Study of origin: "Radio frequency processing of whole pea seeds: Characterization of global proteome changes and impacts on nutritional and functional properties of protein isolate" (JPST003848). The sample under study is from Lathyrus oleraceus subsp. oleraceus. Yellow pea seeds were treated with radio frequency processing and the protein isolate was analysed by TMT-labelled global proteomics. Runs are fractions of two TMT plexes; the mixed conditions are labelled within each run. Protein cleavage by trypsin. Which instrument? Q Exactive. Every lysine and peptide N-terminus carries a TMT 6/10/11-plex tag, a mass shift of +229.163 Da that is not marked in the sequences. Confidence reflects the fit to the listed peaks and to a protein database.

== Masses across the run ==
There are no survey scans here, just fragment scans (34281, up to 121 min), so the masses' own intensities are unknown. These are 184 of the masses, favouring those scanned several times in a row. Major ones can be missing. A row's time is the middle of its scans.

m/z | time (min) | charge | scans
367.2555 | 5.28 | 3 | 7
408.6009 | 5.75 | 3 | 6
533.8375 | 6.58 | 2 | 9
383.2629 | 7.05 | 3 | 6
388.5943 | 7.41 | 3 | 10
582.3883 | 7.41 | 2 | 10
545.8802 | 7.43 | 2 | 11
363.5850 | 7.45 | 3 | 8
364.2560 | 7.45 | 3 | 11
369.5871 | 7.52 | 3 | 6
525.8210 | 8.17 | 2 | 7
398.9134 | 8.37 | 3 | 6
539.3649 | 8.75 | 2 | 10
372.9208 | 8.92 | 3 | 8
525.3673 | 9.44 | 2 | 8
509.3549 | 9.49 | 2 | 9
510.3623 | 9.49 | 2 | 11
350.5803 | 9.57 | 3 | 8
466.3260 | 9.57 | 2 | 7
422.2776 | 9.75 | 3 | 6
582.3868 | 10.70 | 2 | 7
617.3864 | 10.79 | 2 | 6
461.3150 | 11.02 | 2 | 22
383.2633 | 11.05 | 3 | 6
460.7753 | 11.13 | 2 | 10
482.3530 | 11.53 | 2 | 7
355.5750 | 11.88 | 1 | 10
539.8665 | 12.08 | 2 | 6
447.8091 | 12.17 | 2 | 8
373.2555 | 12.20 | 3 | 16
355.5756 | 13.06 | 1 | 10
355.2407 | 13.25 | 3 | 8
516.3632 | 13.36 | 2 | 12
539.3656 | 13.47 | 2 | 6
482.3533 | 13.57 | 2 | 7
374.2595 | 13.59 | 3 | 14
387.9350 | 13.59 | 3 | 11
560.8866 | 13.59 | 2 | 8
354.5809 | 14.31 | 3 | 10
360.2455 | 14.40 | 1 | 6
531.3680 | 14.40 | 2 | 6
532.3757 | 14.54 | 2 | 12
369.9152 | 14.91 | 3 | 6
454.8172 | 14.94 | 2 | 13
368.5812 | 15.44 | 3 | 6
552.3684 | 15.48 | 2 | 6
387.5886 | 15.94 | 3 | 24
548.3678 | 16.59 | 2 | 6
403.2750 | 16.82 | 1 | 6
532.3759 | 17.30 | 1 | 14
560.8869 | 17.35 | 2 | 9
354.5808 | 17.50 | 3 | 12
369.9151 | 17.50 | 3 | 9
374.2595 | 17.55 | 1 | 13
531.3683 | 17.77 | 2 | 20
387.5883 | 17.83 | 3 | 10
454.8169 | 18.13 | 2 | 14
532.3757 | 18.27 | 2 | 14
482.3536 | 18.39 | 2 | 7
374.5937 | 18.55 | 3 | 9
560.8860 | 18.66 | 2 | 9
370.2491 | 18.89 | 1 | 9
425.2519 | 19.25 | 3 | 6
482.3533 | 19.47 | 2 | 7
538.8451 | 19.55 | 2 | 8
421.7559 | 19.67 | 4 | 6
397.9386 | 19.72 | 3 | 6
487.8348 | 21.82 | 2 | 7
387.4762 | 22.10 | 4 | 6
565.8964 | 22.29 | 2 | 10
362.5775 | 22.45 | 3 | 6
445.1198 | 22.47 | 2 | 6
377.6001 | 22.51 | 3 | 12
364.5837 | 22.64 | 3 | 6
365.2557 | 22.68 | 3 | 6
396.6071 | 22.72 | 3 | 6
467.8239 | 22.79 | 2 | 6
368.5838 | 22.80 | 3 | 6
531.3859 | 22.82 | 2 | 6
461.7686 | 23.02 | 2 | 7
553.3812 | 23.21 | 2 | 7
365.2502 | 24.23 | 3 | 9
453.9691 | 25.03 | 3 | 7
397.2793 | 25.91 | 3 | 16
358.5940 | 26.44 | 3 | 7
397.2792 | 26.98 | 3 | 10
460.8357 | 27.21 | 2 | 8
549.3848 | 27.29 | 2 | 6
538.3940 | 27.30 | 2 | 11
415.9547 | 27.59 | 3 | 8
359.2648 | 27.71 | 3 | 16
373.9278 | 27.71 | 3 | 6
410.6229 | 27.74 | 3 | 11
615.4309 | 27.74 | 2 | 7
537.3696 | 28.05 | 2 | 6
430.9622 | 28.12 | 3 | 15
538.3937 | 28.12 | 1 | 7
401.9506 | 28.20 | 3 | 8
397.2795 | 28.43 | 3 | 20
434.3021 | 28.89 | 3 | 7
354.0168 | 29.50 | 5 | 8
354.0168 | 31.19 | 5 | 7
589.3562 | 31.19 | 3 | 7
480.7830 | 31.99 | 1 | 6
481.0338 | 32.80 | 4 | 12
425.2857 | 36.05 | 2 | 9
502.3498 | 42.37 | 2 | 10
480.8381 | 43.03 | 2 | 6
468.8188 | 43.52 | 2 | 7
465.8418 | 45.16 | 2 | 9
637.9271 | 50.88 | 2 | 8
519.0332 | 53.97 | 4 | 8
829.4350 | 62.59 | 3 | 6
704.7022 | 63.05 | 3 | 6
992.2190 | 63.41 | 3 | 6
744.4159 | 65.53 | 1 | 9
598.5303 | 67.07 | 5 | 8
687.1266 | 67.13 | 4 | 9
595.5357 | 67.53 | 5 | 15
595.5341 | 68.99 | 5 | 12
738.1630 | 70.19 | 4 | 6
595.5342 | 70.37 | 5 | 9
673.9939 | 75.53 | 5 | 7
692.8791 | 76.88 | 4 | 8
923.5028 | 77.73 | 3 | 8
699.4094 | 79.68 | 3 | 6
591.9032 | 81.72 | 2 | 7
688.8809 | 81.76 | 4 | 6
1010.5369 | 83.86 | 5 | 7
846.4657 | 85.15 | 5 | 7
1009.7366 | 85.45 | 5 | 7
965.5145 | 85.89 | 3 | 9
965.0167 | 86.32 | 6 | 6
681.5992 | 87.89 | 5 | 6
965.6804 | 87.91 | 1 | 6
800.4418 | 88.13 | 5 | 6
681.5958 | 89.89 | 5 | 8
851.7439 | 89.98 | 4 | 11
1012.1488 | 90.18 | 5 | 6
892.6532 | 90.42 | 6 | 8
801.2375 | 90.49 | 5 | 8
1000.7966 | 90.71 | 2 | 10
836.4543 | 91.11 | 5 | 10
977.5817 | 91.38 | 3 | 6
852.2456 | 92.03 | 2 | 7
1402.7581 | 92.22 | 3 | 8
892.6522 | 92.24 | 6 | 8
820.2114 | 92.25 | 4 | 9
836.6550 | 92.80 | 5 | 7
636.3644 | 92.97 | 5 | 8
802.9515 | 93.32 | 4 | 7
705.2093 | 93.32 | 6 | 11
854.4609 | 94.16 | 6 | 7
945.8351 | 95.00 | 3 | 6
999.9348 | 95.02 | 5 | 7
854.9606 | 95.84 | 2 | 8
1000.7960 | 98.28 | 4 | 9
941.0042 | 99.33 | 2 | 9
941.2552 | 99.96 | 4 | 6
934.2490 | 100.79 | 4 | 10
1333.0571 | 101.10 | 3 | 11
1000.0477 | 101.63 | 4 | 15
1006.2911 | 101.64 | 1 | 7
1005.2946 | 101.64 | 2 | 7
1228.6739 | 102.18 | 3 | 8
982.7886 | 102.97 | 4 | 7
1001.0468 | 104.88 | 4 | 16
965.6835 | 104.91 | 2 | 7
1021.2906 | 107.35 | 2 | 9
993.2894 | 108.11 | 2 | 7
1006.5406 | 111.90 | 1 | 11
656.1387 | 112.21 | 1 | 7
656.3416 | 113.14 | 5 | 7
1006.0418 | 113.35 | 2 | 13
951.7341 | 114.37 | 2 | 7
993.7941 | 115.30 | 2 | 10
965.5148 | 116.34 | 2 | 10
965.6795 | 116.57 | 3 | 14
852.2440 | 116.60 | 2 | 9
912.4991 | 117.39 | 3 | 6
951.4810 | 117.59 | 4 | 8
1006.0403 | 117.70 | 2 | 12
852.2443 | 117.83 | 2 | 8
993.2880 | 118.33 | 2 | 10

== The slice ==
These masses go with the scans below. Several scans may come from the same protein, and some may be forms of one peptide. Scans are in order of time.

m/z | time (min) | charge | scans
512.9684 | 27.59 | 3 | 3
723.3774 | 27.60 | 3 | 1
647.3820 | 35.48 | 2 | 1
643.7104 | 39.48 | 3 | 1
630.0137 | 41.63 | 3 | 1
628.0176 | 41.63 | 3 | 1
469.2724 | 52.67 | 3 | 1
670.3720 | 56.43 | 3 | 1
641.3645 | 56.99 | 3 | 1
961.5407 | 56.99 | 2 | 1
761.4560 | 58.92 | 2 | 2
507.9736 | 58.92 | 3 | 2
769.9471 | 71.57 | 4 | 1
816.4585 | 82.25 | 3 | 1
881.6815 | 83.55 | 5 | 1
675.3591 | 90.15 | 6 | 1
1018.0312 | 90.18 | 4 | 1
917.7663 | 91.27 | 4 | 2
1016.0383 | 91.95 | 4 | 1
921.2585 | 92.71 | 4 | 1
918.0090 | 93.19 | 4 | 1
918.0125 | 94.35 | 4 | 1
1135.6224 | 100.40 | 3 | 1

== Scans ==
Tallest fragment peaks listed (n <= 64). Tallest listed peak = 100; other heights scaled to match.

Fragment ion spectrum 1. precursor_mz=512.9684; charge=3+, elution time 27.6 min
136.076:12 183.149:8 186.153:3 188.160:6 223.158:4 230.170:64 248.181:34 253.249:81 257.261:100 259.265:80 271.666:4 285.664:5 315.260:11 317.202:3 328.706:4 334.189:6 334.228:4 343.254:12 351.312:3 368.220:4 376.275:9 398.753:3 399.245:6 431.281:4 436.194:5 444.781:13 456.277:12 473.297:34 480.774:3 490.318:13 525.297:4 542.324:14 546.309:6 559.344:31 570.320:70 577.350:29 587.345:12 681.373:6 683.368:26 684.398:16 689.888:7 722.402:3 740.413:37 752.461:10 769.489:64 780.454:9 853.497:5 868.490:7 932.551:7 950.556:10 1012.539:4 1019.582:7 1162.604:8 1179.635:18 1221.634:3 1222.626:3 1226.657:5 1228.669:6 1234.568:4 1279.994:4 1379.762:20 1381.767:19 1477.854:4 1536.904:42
Peptide: SRNPIYSNK
How sure: secure, 99%
Source protein: Vicilin 47k (vc-2, D3VNE2)
Fragment assignments:
  376.28 y1+
  490.32 y2+
  577.35 y3+
  740.41 y4+
  853.50 y5+
  950.56 y6+
  317.20 b1+
  587.35 b3+
  684.40 b4+
  399.25 b5++
  480.77 b6++
  722.40 y4-H2O+
  456.28 b2-NH3+
  570.32 b3-NH3+
  285.66 b3-NH3++
  334.19 b4-NH3++
  780.45 b5-NH3+
  136.08 imm(Y)
  230.17 whole tag

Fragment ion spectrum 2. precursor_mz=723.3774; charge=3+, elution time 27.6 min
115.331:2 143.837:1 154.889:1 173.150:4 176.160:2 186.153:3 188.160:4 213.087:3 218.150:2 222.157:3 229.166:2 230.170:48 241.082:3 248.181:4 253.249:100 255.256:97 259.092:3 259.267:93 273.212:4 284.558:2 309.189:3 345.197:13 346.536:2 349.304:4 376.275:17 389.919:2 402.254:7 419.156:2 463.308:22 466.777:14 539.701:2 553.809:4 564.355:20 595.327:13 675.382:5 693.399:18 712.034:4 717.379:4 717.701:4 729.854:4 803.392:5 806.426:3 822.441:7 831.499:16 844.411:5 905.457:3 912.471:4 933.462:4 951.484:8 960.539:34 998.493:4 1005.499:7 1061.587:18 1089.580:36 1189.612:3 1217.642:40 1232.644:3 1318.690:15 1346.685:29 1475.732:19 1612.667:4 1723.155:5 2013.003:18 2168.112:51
Peptide: DKEEEQEEETSK
How sure: secure, 99%
Source protein: Vicilin 47k (vc-2, D3VNE2)
Fragment assignments:
  376.28 y1+
  463.31 y2+
  564.36 y3+
  693.40 y4+
  822.44 y5+
  951.48 y6+
  912.47 y11++
  345.20 b1+
  831.50 b3+
  960.54 b4+
  1089.58 b5+
  1217.64 b6+
  1346.69 b7+
  1475.73 b8+
  675.38 y4-H2O+
  729.85 b8-NH3++
  844.41 b10-H2O++
  1061.59 a5+
  1318.69 a7+
  717.38 p-H2O+++
  717.70 p-NH3+++
  2168.11 p+
  230.17 whole tag

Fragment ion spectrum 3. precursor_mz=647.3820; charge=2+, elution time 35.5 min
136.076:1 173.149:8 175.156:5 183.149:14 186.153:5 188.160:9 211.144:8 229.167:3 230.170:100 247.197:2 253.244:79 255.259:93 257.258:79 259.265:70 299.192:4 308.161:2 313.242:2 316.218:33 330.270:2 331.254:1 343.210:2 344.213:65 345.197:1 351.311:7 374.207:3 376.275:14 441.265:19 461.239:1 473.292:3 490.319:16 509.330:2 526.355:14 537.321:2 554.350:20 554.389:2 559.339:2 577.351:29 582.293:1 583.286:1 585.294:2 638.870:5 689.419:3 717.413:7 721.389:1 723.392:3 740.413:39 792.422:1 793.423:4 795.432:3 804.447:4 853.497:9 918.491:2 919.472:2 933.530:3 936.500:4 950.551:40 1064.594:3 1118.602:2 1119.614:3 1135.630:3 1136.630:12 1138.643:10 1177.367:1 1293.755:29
Against scan 1, the neutral mass is about 243.13 Da lighter. Recurring here: scan 1's y1+, y2+, y3+, y4+, y5+ and y6+. Moved by the same mass: that scan's b3+ to 344.21 (b1+ here), b4+ to 441.27 (b2+ here).
Peptide: NPIYSNK
How sure: secure, 99%
Source protein: Vicilin 47k (vc-2, D3VNE2)
Fragment assignments:
  376.28 y1+
  490.32 y2+
  577.35 y3+
  740.41 y4+
  853.50 y5+
  950.55 y6+
  344.21 b1+
  441.27 b2+
  554.35 b3+
  717.41 b4+
  804.45 b5+
  918.49 b6+
  473.29 y2-NH3+
  559.34 y3-H2O+
  723.39 y4-NH3+
  933.53 y6-NH3+
  537.32 b3-NH3+
  316.22 a1+
  526.36 a3+
  689.42 a4+
  638.87 p-NH3++
  1293.76 p+
  374.21 int PIY
  461.24 int PIYS
  136.08 imm(Y)
  230.17 whole tag

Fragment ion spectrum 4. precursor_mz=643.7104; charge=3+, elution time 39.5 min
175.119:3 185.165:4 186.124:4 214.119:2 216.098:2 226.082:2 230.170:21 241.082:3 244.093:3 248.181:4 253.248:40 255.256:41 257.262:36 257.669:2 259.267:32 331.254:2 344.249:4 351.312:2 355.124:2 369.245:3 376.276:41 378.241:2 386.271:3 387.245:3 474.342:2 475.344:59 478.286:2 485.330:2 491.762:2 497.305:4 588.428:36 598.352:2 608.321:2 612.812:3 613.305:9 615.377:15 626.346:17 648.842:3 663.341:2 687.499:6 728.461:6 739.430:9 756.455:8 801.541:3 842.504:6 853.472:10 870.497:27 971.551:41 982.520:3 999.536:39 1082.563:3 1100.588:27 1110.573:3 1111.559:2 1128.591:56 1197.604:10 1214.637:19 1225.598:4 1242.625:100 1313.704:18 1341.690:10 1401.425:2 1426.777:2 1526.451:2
Peptide: RQEINEENVIVK
How sure: secure, 99%
Source protein: Vicilin 47k (vc-2, D3VNE2)
Fragment assignments:
  376.28 y1+
  475.34 y2+
  588.43 y3+
  687.50 y4+
  344.25 y4++
  801.54 y5+
  386.27 b1+
  257.67 b2++
  756.46 b4+
  870.50 b5+
  999.54 b6+
  1128.59 b7+
  1242.63 b8+
  1341.69 b9+
  497.31 b2-NH3+
  626.35 b3-NH3+
  739.43 b4-NH3+
  853.47 b5-NH3+
  982.52 b6-NH3+
  491.76 b6-NH3++
  1110.57 b7-H2O+
  1111.56 b7-NH3+
  1225.60 b8-NH3+
  612.81 b8-H2O++
  613.31 b8-NH3++
  615.38 a3+
  728.46 a4+
  842.50 a5+
  971.55 a6+
  1100.59 a7+
  1214.64 a8+
  1313.70 a9+
  186.12 int NV-CO
  214.12 int NV
  216.10 int NE-CO
  226.08 int NE-H2O
  244.09 int NE
  230.17 whole tag

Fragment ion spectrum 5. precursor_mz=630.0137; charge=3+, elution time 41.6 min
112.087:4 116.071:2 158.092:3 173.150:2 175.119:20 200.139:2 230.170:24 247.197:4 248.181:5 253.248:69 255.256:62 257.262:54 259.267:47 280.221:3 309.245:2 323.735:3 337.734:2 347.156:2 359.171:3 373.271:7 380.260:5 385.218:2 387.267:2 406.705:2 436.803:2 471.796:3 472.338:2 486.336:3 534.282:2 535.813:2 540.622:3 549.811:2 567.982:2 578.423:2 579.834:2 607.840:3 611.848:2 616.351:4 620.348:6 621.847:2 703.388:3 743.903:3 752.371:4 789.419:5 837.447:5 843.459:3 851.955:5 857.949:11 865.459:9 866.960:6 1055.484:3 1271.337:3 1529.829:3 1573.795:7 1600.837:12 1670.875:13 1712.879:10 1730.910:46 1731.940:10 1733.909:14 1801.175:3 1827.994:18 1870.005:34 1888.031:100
Peptide: KSVSSESGPFNLR plus a sodium ion in place of a proton (+21.982 Da), site not determined
How sure: uncertain, 40%
Other candidates: other - uncertain, 60%
Source protein: Vicilin 47k (vc-2, D3VNE2), if the peptide is right
Fragment assignments:
  175.12 y1+
  703.39 y6+
  337.73 b2++
  387.27 b3++
  549.81 b6++
  621.85 b8++
  743.90 b10++
  1600.84 b11+
  158.09 y1-NH3+
  385.22 y3-NH3+
  1888.03 p+
  112.09 imm(R-NH3)
  230.17 whole tag

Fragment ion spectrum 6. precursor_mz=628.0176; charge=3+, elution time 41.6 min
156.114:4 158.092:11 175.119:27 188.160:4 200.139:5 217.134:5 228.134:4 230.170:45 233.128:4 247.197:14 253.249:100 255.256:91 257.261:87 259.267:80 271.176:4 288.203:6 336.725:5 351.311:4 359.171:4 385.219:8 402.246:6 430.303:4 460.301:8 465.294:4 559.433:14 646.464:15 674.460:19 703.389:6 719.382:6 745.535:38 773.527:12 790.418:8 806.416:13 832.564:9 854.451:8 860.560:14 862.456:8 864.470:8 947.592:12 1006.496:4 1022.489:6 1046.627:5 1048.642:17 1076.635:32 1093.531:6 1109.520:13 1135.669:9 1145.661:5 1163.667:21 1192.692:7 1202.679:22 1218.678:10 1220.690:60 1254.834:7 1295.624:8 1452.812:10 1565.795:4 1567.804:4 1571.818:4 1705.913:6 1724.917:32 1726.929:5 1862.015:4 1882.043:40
Peptide: KSVSSESGP(+15.99)FNLR
How sure: favoured, 75%
Other candidates: other - outside chance, 25%
Source protein: Vicilin 47k (vc-2, D3VNE2), if the peptide is right
Fragment assignments:
  175.12 y1+
  288.20 y2+
  402.25 y3+
  719.38 y6+
  806.42 y7+
  1022.49 y9+
  1109.52 y10+
  1295.62 y12+
  674.46 b2+
  773.53 b3+
  860.56 b4+
  947.59 b5+
  1076.64 b6+
  1163.67 b7+
  1220.69 b8+
  158.09 y1-NH3+
  271.18 y2-NH3+
  385.22 y3-NH3+
  465.29 b5-H2O++
  1145.66 b7-H2O+
  1202.68 b8-H2O+
  559.43 a1+
  646.46 a2+
  745.54 a3+
  832.56 a4+
  1048.64 a6+
  1135.67 a7+
  1192.69 a8+
  1882.04 p+
  230.17 whole tag

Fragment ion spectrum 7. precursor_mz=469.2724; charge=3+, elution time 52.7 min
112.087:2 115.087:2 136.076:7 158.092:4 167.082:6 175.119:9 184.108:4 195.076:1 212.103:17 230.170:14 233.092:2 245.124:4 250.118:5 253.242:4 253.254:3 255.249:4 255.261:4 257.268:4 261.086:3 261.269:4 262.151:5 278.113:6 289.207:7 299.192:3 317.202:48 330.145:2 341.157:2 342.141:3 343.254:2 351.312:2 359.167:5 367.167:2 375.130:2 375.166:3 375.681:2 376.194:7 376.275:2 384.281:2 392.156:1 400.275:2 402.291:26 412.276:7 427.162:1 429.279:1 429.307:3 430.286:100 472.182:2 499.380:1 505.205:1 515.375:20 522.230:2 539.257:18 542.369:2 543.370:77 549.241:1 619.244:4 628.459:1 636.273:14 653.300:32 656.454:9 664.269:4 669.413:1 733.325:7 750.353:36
Peptide: SLLLPNYNSR
How sure: secure, 99%
Source protein: Vicilin 47k (vc-2, D3VNE2)
Fragment assignments:
  175.12 y1+
  262.15 y2+
  376.19 y3+
  539.26 y4+
  653.30 y5+
  750.35 y6+
  375.68 y6++
  317.20 b1+
  430.29 b2+
  543.37 b3+
  656.45 b4+
  158.09 y1-NH3+
  245.12 y2-NH3+
  359.17 y3-NH3+
  522.23 y4-NH3+
  636.27 y5-NH3+
  733.33 y6-NH3+
  367.17 y6-NH3++
  412.28 b2-H2O+
  289.21 a1+
  402.29 a2+
  515.38 a3+
  628.46 a4+
  184.11 int PN-CO
  212.10 int PN
  250.12 int NY-CO
  278.11 int NY
  375.17 int PNY
  392.16 int NYN
  112.09 imm(R-NH3)
  136.08 imm(Y)
  230.17 whole tag

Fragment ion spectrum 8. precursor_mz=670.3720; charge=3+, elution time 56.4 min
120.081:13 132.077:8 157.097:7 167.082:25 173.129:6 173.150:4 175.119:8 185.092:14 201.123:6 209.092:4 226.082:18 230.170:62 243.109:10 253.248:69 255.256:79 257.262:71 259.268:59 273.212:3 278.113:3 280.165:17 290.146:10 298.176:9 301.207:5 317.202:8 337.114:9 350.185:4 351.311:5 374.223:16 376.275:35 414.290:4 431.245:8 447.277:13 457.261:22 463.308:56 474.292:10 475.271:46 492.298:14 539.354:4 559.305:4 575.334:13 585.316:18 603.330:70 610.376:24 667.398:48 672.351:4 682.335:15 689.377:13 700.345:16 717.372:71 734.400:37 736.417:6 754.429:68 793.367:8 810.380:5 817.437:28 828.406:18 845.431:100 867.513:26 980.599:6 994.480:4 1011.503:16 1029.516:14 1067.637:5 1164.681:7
Peptide: SGTQNQPSLLSGFSK
How sure: secure, 99%
Source protein: Vicilin 47k (vc-2, D3VNE2)
Fragment assignments:
  376.28 y1+
  463.31 y2+
  610.38 y3+
  667.40 y4+
  754.43 y5+
  867.51 y6+
  980.60 y7+
  1067.64 y8+
  1164.68 y9+
  317.20 b1+
  374.22 b2+
  475.27 b3+
  603.33 b4+
  717.37 b5+
  845.43 b6+
  1029.52 b8+
  736.42 y5-H2O+
  457.26 b3-H2O+
  585.32 b4-H2O+
  700.35 b5-NH3+
  828.41 b6-NH3+
  1011.50 b8-H2O+
  447.28 a3+
  575.33 a4+
  689.38 a5+
  817.44 a6+
  157.10 int PS-CO
  167.08 int PS-H2O
  173.13 int SL-CO
  185.09 int PS
  201.12 int SL
  243.11 int QN
  280.17 int PSL-H2O
  298.18 int PSL
  120.08 imm(F)
  230.17 whole tag

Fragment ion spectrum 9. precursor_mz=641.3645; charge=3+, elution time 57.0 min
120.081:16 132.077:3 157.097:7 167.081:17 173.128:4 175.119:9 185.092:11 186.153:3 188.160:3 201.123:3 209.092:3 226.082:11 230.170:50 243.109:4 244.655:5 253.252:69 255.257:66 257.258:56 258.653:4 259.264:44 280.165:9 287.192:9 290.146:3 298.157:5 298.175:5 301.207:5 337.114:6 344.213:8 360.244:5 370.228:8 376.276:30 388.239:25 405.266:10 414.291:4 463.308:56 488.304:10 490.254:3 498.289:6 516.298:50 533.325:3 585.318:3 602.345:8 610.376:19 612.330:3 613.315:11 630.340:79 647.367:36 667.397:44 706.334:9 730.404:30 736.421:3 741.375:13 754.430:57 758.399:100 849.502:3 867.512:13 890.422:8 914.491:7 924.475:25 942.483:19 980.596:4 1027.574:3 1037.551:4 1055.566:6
Against scan 8, this peptide measures about 87.02 Da lighter. Recurring here: scan 8's y1+, y2+, y3+, y4+, y5+, y6+ and y7+. Moved by the same mass: scan 8's b3+ to 388.24 (b2+ here), b4+ to 516.30 (b3+ here), b5+ to 630.34 (b4+ here), b6+ to 758.40 (b5+ here), b8+ to 942.48 (b7+ here).
Peptide: GTQNQPSLLSGFSK
How sure: secure, 99%
Source protein: Vicilin 47k (vc-2, D3VNE2)
Fragment assignments:
  376.28 y1+
  463.31 y2+
  610.38 y3+
  667.40 y4+
  754.43 y5+
  867.51 y6+
  980.60 y7+
  287.19 b1+
  388.24 b2+
  516.30 b3+
  630.34 b4+
  758.40 b5+
  942.48 b7+
  1055.57 b8+
  736.42 y5-H2O+
  849.50 y6-H2O+
  370.23 b2-H2O+
  498.29 b3-H2O+
  612.33 b4-H2O+
  613.32 b4-NH3+
  741.38 b5-NH3+
  924.48 b7-H2O+
  1037.55 b8-H2O+
  360.24 a2+
  488.30 a3+
  602.35 a4+
  730.40 a5+
  914.49 a7+
  1027.57 a8+
  157.10 int PS-CO
  167.08 int PS-H2O
  173.13 int SL-CO
  185.09 int PS
  201.12 int SL
  243.11 int QN
  280.17 int PSL-H2O
  298.18 int PSL
  120.08 imm(F)
  230.17 whole tag

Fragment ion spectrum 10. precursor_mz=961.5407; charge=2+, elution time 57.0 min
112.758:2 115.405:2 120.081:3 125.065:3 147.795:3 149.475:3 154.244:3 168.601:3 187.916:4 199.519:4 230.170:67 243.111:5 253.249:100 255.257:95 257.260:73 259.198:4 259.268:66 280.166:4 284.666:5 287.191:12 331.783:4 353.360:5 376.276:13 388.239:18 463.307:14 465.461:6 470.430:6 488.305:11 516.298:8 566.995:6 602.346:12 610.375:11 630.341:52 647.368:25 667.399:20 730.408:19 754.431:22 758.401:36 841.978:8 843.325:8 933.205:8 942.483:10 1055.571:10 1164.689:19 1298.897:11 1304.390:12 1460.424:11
The same neutral mass as scan 9, in a different charge state and at about the same time. The peaks in common include that scan's b5+, b7+, b8+, y1+, y2+, y3+, y4+ and y5+.
Peptide: GTQNQPSLLSGFSK
How sure: secure, 99%
Source protein: Vicilin 47k (vc-2, D3VNE2)
Fragment assignments:
  376.28 y1+
  463.31 y2+
  610.38 y3+
  667.40 y4+
  754.43 y5+
  1164.69 y9+
  287.19 b1+
  388.24 b2+
  516.30 b3+
  630.34 b4+
  758.40 b5+
  942.48 b7+
  1055.57 b8+
  259.20 a1+
  488.31 a3+
  602.35 a4+
  730.41 a5+
  120.08 imm(F)
  230.17 whole tag

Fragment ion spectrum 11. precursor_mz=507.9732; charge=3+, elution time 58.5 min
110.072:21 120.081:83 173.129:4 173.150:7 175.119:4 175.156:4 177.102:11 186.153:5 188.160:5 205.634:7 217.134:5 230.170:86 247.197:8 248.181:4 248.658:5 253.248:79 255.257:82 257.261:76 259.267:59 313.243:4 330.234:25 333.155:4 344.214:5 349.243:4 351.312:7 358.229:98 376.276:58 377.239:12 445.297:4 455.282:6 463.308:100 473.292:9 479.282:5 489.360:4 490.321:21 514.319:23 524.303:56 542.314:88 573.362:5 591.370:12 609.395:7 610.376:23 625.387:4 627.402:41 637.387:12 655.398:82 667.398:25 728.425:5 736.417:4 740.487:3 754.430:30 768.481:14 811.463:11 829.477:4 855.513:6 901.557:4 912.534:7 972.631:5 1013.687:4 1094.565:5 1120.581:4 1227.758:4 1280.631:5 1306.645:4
Relative to scan 10, this peptide measures about 400.17 Da lighter. Shared peaks include scan 10's y1+, y2+, y3+, y4+ and y5+. Moved by the same mass: scan 10's b5+ to 358.23 (b1+ here), b7+ to 542.31 (b3+ here), b8+ to 655.40 (b4+ here).
Peptide: QPSLLSGFSK
How sure: secure, 99%
Source protein: Vicilin 47k (vc-2, D3VNE2)
Fragment assignments:
  376.28 y1+
  463.31 y2+
  610.38 y3+
  667.40 y4+
  754.43 y5+
  358.23 b1+
  455.28 b2+
  542.31 b3+
  655.40 b4+
  768.48 b5+
  855.51 b6+
  912.53 b7+
  445.30 y2-H2O+
  736.42 y5-H2O+
  524.30 b3-H2O+
  637.39 b4-H2O+
  330.23 a1+
  514.32 a3+
  627.40 a4+
  740.49 a5+
  120.08 imm(F)
  230.17 whole tag

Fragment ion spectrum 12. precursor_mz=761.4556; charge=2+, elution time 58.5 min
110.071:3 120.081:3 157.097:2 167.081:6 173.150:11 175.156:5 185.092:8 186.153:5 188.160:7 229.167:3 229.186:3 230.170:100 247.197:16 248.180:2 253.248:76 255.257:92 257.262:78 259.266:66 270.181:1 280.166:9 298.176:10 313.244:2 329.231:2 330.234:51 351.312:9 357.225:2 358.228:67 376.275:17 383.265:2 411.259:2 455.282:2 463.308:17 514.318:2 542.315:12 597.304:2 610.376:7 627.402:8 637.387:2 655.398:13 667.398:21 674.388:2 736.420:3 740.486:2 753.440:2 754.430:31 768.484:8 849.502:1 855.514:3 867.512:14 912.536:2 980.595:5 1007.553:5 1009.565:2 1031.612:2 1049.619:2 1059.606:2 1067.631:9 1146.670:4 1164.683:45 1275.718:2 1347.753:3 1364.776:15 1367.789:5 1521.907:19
Same neutral mass as scan 11, in a different charge state and at about the same time. Recurring here: that scan's b5+, b6+, b7+, y1+, y2+, y3+, y4+ and y5+.
Peptide: QPSLLSGFSK
How sure: secure, 99%
Source protein: Vicilin 47k (vc-2, D3VNE2)
Fragment assignments:
  376.28 y1+
  463.31 y2+
  610.38 y3+
  667.40 y4+
  754.43 y5+
  867.51 y6+
  980.60 y7+
  1067.63 y8+
  1164.68 y9+
  358.23 b1+
  455.28 b2+
  542.32 b3+
  655.40 b4+
  768.48 b5+
  855.51 b6+
  912.54 b7+
  1059.61 b8+
  736.42 y5-H2O+
  849.50 y6-H2O+
  1049.62 y8-H2O+
  1146.67 y9-H2O+
  637.39 b4-H2O+
  330.23 a1+
  514.32 a3+
  627.40 a4+
  740.49 a5+
  1031.61 a8+
  1521.91 p+
  280.17 int PSL-H2O
  298.18 int PSL
  411.26 int PSLL
  120.08 imm(F)
  230.17 whole tag

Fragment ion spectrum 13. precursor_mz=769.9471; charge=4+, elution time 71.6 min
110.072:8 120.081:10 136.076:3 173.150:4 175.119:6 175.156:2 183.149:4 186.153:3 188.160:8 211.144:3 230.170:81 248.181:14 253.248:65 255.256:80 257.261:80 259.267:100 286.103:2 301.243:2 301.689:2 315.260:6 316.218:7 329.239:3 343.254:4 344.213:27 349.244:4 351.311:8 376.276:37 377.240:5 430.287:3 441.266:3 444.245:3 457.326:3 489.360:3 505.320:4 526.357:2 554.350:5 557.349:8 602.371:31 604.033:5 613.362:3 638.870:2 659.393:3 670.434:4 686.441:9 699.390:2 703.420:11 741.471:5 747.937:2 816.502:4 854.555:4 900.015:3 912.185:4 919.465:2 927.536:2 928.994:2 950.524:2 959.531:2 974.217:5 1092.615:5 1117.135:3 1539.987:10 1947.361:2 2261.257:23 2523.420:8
Compared with scan 3, this peptide measures about 1783.01 Da heavier. Recurring here: that scan's b1+, b2+, b3+ and y1+. Shifted by that mass: scan 3's y4+ to 2523.42 (y15+ here).
Peptide: NPIYSN(+0.98)KFGKFFEITPEK
How sure: probable, 95%
Source protein: Vicilin 47k (vc-2, D3VNE2)
Fragment assignments:
  376.28 y1+
  505.32 y2+
  602.37 y3+
  301.69 y3++
  703.42 y4+
  816.50 y5+
  1092.62 y7+
  2523.42 y15+
  344.21 b1+
  441.27 b2+
  554.35 b3+
  919.47 b6+
  638.87 b7++
  613.36 b10+++
  2261.26 b13+
  927.54 y6-H2O+
  316.22 a1+
  526.36 a3+
  120.08 imm(F)
  136.08 imm(Y)
  230.17 whole tag

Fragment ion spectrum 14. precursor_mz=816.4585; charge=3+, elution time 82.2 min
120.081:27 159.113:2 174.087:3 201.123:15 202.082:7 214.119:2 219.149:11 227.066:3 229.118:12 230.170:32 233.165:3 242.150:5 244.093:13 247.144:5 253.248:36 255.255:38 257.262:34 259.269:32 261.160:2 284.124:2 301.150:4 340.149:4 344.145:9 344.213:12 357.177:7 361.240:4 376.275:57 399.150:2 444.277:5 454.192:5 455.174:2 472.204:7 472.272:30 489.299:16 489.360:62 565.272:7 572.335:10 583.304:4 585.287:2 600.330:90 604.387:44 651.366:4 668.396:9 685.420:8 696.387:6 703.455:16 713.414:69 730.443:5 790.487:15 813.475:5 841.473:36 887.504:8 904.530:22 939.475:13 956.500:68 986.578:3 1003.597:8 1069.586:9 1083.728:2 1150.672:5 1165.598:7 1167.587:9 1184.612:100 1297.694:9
Peptide: NQQLQDLDLFVNSVDLK
How sure: uncertain, 50%
Other candidates: NQQLQDLDIFVNSVDIK - uncertain, 50%
The I/L forms fit the peaks equally well.
Source protein: Vicilin 47k (vc-2, D3VNE2)
Fragment assignments for the leading candidate:
  376.28 y1+
  489.36 y2+
  604.39 y3+
  703.46 y4+
  790.49 y5+
  904.53 y6+
  1003.60 y7+
  1150.67 y8+
  344.21 b1+
  472.27 b2+
  600.33 b3+
  713.41 b4+
  841.47 b5+
  956.50 b6+
  1069.59 b7+
  1184.61 b8+
  1297.69 b9+
  887.50 y6-NH3+
  986.58 y7-NH3+
  583.30 b3-NH3+
  696.39 b4-NH3+
  939.48 b6-NH3+
  1167.59 b8-NH3+
  444.28 a2+
  572.34 a3+
  685.42 a4+
  813.48 a5+
  174.09 int NS-CO
  201.12 int DL-CO
  202.08 int NS
  214.12 int VN
  219.15 int FV-CO
  229.12 int DL
  233.17 int LF-CO
  242.15 int QL
  244.09 int QD
  247.14 int FV
  261.16 int LF
  301.15 int VNS
  344.15 int DLD
  357.18 int LQD
  472.20 int QDLD
  120.08 imm(F)
  230.17 whole tag

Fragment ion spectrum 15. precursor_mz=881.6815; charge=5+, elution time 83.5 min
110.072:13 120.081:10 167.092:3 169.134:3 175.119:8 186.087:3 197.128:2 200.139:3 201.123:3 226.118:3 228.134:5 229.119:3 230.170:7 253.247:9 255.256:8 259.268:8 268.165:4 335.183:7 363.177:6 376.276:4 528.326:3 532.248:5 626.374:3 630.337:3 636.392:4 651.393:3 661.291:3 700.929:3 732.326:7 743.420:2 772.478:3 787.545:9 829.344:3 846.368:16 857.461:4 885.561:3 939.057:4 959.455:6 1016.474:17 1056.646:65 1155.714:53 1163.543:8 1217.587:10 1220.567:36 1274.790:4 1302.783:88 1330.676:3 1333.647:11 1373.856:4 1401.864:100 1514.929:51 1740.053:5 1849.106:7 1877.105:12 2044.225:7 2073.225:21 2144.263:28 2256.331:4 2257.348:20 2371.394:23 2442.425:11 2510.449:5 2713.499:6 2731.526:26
Peptide: KLSPGDVFVIPAGHPVAINASSDLNLIGFGINAENNER
How sure: secure, 99%
Source protein: Vicilin 47k (vc-2, D3VNE2)
Fragment assignments:
  175.12 y1+
  532.25 y4+
  661.29 y5+
  732.33 y6+
  846.37 y7+
  959.46 y8+
  1016.47 y9+
  1163.54 y10+
  1220.57 y11+
  1333.65 y12+
  787.55 b3+
  1056.65 b6+
  1155.71 b7+
  1302.78 b8+
  1514.93 b10+
  1740.05 b13+
  1877.11 b14+
  939.06 b14++
  626.37 b14+++
  2073.23 b16+
  2144.26 b17+
  2257.35 b18+
  2371.39 b19+
  2442.43 b20+
  2731.53 b23+
  829.34 y7-NH3+
  2713.50 b23-H2O+
  1274.79 a8+
  1849.11 a14+
  169.13 int PV-CO
  186.09 int NA
  197.13 int PV
  200.14 int IN-CO
  201.12 int LS
  226.12 int PAG
  228.13 int IN
  229.12 int DL
  268.17 int PVA
  363.18 int PAGH
  110.07 imm(H)
  120.08 imm(F)
  230.17 whole tag

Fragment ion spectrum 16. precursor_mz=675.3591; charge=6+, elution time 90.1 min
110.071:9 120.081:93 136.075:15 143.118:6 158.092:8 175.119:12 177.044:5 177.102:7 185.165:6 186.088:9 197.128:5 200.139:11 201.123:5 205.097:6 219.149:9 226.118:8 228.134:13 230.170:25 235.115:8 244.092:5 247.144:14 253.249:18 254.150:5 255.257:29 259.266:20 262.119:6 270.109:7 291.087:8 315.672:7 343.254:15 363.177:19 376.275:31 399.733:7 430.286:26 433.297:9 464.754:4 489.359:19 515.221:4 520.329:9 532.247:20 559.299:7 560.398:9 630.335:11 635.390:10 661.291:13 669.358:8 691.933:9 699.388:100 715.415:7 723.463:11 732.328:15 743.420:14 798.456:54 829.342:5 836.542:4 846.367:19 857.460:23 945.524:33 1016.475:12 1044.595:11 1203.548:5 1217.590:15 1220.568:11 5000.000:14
Compared with scan 15, the neutral mass is about 357.26 Da lighter. Shared peaks include that scan's y1+, y4+, y5+, y6+, y7+, y9+ and y11+. Shifted by that mass: scan 15's b3+ to 430.29 (b2+ here), b6+ to 699.39 (b5+ here), b7+ to 798.46 (b6+ here), b8+ to 945.52 (b7+ here).
Peptide: LSPGDVFVIPAGHPVAINASSDLNLIGFGINAENNER
How sure: probable, 90%
Source protein: Vicilin 47k (vc-2, D3VNE2)
Fragment assignments:
  175.12 y1+
  532.25 y4+
  661.29 y5+
  732.33 y6+
  846.37 y7+
  1016.48 y9+
  1220.57 y11+
  343.25 b1+
  430.29 b2+
  699.39 b5+
  798.46 b6+
  945.52 b7+
  1044.60 b8+
  158.09 y1-NH3+
  515.22 y4-NH3+
  829.34 y7-NH3+
  1203.55 y11-NH3+
  177.10 int GF-CO
  186.09 int NA
  197.13 int PV
  200.14 int IN-CO
  205.10 int GF
  219.15 int VF-CO
  226.12 int PAG
  228.13 int IN
  244.09 int EN
  247.14 int VF
  262.12 int GFG
  270.11 int PGD
  363.18 int PAGH
  559.30 int PAGHPV
  110.07 imm(H)
  120.08 imm(F)
  230.17 whole tag

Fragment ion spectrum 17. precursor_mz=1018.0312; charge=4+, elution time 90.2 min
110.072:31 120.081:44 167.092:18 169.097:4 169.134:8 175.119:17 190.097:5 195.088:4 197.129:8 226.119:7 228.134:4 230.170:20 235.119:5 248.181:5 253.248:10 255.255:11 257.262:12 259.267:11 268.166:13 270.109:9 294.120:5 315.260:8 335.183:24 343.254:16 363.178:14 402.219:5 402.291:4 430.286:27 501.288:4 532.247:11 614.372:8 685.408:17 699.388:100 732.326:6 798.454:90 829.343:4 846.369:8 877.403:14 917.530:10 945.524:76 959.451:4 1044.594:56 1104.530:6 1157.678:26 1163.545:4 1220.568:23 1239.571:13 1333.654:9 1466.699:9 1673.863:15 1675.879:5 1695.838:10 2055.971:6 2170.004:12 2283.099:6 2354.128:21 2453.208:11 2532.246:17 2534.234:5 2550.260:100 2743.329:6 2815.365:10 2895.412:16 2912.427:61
Against scan 16, the neutral mass is about 21.98 Da heavier. Recurring here: scan 16's b6+, b7+, b8+, y1+, y4+, y6+, y7+ and y11+.
Peptide: LSPGDVFVIPAGHPVAINASSDLNLIGFGINAENNER plus a sodium ion in place of a proton (+21.982 Da), site not determined
How sure: probable, 90%
Source protein: Vicilin 47k (vc-2, D3VNE2)
Fragment assignments:
  175.12 y1+
  532.25 y4+
  732.33 y6+
  846.37 y7+
  959.45 y8+
  1163.55 y10+
  1220.57 y11+
  1333.65 y12+
  1673.86 y15+
  2055.97 y19+
  2170.00 y20+
  2283.10 y21+
  2354.13 y22+
  2453.21 y23+
  2550.26 y24+
  2815.37 y27+
  2912.43 y28+
  343.25 b1+
  430.29 b2+
  699.39 b5+
  798.45 b6+
  945.52 b7+
  1044.59 b8+
  1157.68 b9+
  829.34 y7-NH3+
  2532.25 y24-H2O+
  2895.41 y28-NH3+
  315.26 a1+
  402.29 a2+
  917.53 a7+
  167.09 int GH-CO
  169.10 int PA
  169.13 int PV-CO
  195.09 int GH
  197.13 int PV
  226.12 int PAG
  228.13 int IN
  235.12 int HP
  268.17 int PVA
  270.11 int PGD
  363.18 int PAGH
  110.07 imm(H)
  120.08 imm(F)
  230.17 whole tag

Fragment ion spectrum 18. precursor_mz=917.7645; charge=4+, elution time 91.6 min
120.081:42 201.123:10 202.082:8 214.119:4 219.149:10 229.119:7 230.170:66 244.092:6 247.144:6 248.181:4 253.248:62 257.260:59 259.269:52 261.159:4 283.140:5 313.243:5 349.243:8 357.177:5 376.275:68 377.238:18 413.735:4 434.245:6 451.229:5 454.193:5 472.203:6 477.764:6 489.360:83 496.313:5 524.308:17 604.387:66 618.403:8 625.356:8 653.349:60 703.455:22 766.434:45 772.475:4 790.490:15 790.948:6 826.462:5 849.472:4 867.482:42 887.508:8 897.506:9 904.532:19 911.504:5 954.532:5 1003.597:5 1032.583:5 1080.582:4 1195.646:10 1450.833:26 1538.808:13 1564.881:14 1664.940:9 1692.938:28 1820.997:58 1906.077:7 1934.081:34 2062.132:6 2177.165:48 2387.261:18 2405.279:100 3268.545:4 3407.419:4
Peptide: FFELTPEKNQQLQDLDLFVNSVDLK
How sure: uncertain, 50%
Other candidates: FFEITPEKNQQLQDLDIFVNSVDIK - uncertain, 50%
The I/L forms fit the peaks equally well.
Source protein: Vicilin 47k (vc-2, D3VNE2)
Fragment assignments for the leading candidate:
  376.28 y1+
  489.36 y2+
  604.39 y3+
  703.46 y4+
  790.49 y5+
  904.53 y6+
  1003.60 y7+
  377.24 b1+
  524.31 b2+
  653.35 b3+
  766.43 b4+
  867.48 b5+
  1450.83 b8+
  1564.88 b9+
  1692.94 b10+
  1821.00 b11+
  1934.08 b12+
  2062.13 b13+
  2177.17 b14+
  2405.28 b16+
  772.48 y5-H2O+
  887.51 y6-NH3+
  849.47 b5-H2O+
  1080.58 b14-NH3++
  2387.26 b16-H2O+
  349.24 a1+
  496.31 a2+
  625.36 a3+
  1664.94 a10+
  1906.08 a12+
  201.12 int DL-CO
  202.08 int NS
  214.12 int VN
  219.15 int FV-CO
  229.12 int DL
  244.09 int QD
  247.14 int FV
  261.16 int LF
  357.18 int LQD
  472.20 int QDLD
  826.46 int PEKNQ
  120.08 imm(F)
  230.17 whole tag

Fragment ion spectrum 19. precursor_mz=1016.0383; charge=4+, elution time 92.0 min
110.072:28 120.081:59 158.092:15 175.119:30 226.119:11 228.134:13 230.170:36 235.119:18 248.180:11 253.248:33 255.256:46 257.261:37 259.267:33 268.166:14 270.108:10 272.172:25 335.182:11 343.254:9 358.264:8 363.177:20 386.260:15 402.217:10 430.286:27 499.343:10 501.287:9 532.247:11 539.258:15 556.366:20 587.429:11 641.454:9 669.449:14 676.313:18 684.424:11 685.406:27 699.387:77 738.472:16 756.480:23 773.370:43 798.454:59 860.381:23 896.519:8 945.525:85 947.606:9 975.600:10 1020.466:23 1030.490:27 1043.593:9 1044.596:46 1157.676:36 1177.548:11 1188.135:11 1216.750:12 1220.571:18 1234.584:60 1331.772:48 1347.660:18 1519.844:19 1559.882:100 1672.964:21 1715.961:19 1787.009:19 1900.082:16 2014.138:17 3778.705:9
Compared with scan 16, the neutral mass is about 14.01 Da heavier. The peaks in common include that scan's b1+, b2+, b5+, b6+, b7+, b8+, y1+ and y4+. Moved by the same mass: scan 16's y7+ to 860.38, y9+ to 1030.49, y11+ to 1234.58.
Peptide: LSPGDVFVIPAGHPVAINASSDLNLIGFGINAE(+14.02)NNER
How sure: favoured, 80%
Other candidates: other - outside chance, 20%
Source protein: Vicilin 47k (vc-2, D3VNE2), if the peptide is right
Fragment assignments:
  175.12 y1+
  532.25 y4+
  860.38 y7+
  1030.49 y9+
  1177.55 y10+
  1234.58 y11+
  1347.66 y12+
  343.25 b1+
  430.29 b2+
  699.39 b5+
  798.45 b6+
  945.53 b7+
  1044.60 b8+
  1157.68 b9+
  1519.84 b13+
  1715.96 b15+
  1787.01 b16+
  1900.08 b17+
  2014.14 b18+
  158.09 y1-NH3+
  499.34 a3+
  226.12 int PAG
  228.13 int IN
  235.12 int HP
  268.17 int PVA
  270.11 int PGD
  363.18 int PAGH
  110.07 imm(H)
  120.08 imm(F)
  230.17 whole tag

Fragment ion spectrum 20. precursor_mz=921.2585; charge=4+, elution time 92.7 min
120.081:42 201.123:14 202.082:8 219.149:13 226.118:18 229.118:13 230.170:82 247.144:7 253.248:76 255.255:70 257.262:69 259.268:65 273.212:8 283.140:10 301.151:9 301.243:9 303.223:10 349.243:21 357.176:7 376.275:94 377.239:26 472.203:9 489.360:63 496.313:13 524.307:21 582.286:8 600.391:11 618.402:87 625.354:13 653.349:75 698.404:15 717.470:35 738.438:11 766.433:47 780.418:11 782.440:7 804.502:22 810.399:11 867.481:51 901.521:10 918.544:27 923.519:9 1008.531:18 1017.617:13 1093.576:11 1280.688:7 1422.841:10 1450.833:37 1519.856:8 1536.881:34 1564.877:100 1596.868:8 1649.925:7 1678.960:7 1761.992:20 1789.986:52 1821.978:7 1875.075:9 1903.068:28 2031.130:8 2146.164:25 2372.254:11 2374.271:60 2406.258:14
Peptide: none found

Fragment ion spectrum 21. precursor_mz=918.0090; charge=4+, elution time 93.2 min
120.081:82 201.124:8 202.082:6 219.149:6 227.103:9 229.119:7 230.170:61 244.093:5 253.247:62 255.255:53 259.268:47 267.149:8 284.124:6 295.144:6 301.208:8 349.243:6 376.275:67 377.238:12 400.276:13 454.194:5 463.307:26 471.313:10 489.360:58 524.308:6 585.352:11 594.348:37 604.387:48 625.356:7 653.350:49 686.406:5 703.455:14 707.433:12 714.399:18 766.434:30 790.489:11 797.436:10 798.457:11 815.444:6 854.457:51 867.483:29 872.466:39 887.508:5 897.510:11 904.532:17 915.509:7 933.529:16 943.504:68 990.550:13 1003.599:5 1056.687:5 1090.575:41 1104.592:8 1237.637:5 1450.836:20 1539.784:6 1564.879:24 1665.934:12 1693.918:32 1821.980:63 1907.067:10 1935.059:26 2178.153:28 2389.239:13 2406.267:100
Peptide: FFELTPEKNQ(+0.98)QLQDLDLFVNSVDLK
How sure: uncertain, 40%
Other candidates: FFEITPEKNQ(+0.98)QLQDLDIFVNSVDIK - uncertain, 40%; FFELTPEKN(+0.98)QQLQDLDLFVNSVDLK - outside chance, 10%; FFELTPEKNQQ(+0.98)LQDLDLFVNSVDLK - outside chance, 5%
Source protein: Vicilin 47k (vc-2, D3VNE2)
Fragment assignments for the leading candidate:
  376.28 y1+
  489.36 y2+
  604.39 y3+
  703.46 y4+
  790.49 y5+
  904.53 y6+
  1003.60 y7+
  377.24 b1+
  524.31 b2+
  653.35 b3+
  766.43 b4+
  867.48 b5+
  1450.84 b8+
  1564.88 b9+
  1693.92 b10+
  1821.98 b11+
  1935.06 b12+
  2178.15 b14+
  2406.27 b16+
  887.51 y6-NH3+
  915.51 y14-H2O++
  2389.24 b16-NH3+
  349.24 a1+
  625.36 a3+
  1665.93 a10+
  1907.07 a12+
  201.12 int DL-CO
  202.08 int NS
  227.10 int PE
  229.12 int DL
  244.09 int NQ(+0.98)
  120.08 imm(F)
  230.17 whole tag

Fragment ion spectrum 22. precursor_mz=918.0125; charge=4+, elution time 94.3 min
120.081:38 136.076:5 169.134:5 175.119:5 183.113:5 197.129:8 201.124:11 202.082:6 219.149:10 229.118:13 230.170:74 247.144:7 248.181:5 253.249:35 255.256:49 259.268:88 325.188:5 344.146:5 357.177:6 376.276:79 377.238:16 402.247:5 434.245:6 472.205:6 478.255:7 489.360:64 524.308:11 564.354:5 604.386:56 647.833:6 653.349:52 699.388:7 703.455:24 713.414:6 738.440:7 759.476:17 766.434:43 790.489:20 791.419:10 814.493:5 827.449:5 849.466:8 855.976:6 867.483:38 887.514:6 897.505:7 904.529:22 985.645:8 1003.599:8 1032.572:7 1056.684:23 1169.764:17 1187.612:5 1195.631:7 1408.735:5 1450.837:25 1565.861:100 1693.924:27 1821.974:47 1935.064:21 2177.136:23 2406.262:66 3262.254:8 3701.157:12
Peptide: FFELTPEKN(+0.98)QQLQDLDLFVNSVDLK
How sure: uncertain, 50%
Other candidates: FFEITPEKN(+0.98)QQLQDLDIFVNSVDIK - uncertain, 50%
The I/L forms fit the peaks equally well.
Source protein: Vicilin 47k (vc-2, D3VNE2)
Fragment assignments for the leading candidate:
  376.28 y1+
  489.36 y2+
  604.39 y3+
  703.46 y4+
  790.49 y5+
  904.53 y6+
  1003.60 y7+
  377.24 b1+
  524.31 b2+
  653.35 b3+
  766.43 b4+
  867.48 b5+
  1450.84 b8+
  1565.86 b9+
  1693.92 b10+
  1821.97 b11+
  1935.06 b12+
  2406.26 b16+
  849.47 b5-H2O+
  738.44 a4+
  201.12 int DL-CO
  202.08 int NS
  219.15 int FV-CO
  229.12 int DL
  247.14 int FV
  344.15 int DLD
  357.18 int LQD
  472.21 int QDLD
  699.39 int PEKN(+0.98)
  827.45 int PEKN(+0.98)Q
  120.08 imm(F)
  230.17 whole tag

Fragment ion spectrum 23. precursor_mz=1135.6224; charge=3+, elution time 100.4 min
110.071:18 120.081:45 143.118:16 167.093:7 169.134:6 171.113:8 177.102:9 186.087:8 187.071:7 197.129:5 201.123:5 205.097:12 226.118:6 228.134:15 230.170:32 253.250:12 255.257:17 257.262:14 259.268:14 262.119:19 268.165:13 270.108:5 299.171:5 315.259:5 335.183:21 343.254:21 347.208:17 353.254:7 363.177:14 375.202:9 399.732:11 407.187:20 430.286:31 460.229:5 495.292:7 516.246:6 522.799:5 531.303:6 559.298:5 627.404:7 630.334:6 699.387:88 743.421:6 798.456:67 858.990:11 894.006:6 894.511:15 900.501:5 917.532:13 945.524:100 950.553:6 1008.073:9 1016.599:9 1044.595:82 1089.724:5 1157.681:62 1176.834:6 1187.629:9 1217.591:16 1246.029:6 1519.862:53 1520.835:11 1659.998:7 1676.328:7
Against scan 16, this peptide measures about 642.27 Da lighter. The peaks in common include scan 16's b1+, b2+, b5+, b6+, b7+ and b8+.
Peptide: LSPGDVFVIPAGHPVAINASSDLNLIGFGINA
How sure: probable, 90%
Source protein: Vicilin 47k (vc-2, D3VNE2)
Fragment assignments:
  343.25 b1+
  430.29 b2+
  699.39 b5+
  798.46 b6+
  945.52 b7+
  1044.60 b8+
  1157.68 b9+
  1519.86 b13+
  894.01 b16++
  950.55 b17++
  1187.63 b22++
  186.09 y2-H2O+
  187.07 y2-NH3+
  299.17 y3-H2O+
  315.26 a1+
  917.53 a7+
  1016.60 a8+
  143.12 int VA-CO
  169.13 int PV-CO
  171.11 int VA
  177.10 int GF-CO
  197.13 int PV
  205.10 int GF
  226.12 int PAG
  228.13 int IN
  262.12 int GFG
  268.17 int PVA
  270.11 int PGD
  363.18 int PAGH
  375.20 int IGFG
  460.23 int PAGHP
  495.29 int PVAIN
  516.25 int PGDVF
  559.30 int PAGHPV
  110.07 imm(H)
  120.08 imm(F)
  230.17 whole tag

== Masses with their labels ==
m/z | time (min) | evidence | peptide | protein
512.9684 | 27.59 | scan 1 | SRNPIYSNK | vc-2
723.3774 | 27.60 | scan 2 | DKEEEQEEETSK | vc-2
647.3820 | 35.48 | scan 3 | NPIYSNK | vc-2
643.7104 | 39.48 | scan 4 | RQEINEENVIVK | vc-2
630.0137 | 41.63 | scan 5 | KSVSSESGPFNLR, carrying a sodium ion in place of a proton (+21.982 Da) at an undetermined site (only a guess) | vc-2, if the peptide is right
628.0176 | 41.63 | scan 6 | KSVSSESGP(+15.99)FNLR (uncertain) | vc-2, if the peptide is right
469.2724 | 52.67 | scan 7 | SLLLPNYNSR | vc-2
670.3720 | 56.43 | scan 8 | SGTQNQPSLLSGFSK | vc-2
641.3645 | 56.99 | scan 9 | GTQNQPSLLSGFSK | vc-2
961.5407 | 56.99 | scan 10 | GTQNQPSLLSGFSK | vc-2
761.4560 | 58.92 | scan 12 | QPSLLSGFSK | vc-2
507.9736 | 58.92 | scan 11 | QPSLLSGFSK | vc-2
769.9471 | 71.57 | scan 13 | NPIYSN(+0.98)KFGKFFEITPEK | vc-2
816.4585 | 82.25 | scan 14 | NQQLQDLDLFVNSVDLK (I or L uncertain) | vc-2
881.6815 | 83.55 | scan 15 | KLSPGDVFVIPAGHPVAINASSDLNLIGFGINAENNER | vc-2
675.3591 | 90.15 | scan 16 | LSPGDVFVIPAGHPVAINASSDLNLIGFGINAENNER | vc-2
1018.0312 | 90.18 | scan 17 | LSPGDVFVIPAGHPVAINASSDLNLIGFGINAENNER, carrying a sodium ion in place of a proton (+21.982 Da) at an undetermined site | vc-2
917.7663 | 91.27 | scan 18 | FFELTPEKNQQLQDLDLFVNSVDLK (I or L uncertain) | vc-2
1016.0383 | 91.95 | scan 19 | LSPGDVFVIPAGHPVAINASSDLNLIGFGINAE(+14.02)NNER (uncertain) | vc-2, if the peptide is right
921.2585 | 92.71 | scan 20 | unassigned | -
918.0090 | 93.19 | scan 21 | FFELTPEKNQ(+0.98)QLQDLDLFVNSVDLK (site uncertain) | vc-2
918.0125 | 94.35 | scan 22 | FFELTPEKN(+0.98)QQLQDLDLFVNSVDLK (I or L uncertain) | vc-2
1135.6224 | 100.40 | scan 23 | LSPGDVFVIPAGHPVAINASSDLNLIGFGINA | vc-2

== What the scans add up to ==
- Scans 1, 2, 3, 4, 7, 8, 9, 10, 11, 12, 13, 14, 15, 16, 17, 18, 21, 22 and 23: 14 peptides of Vicilin 47k (vc-2, D3VNE2). These scans cover residues 161-175, 211-222, 254-290, 293-302, 331-342 and 350-387 of its 438 residues. Scans 5, 6 and 19 may belong here too.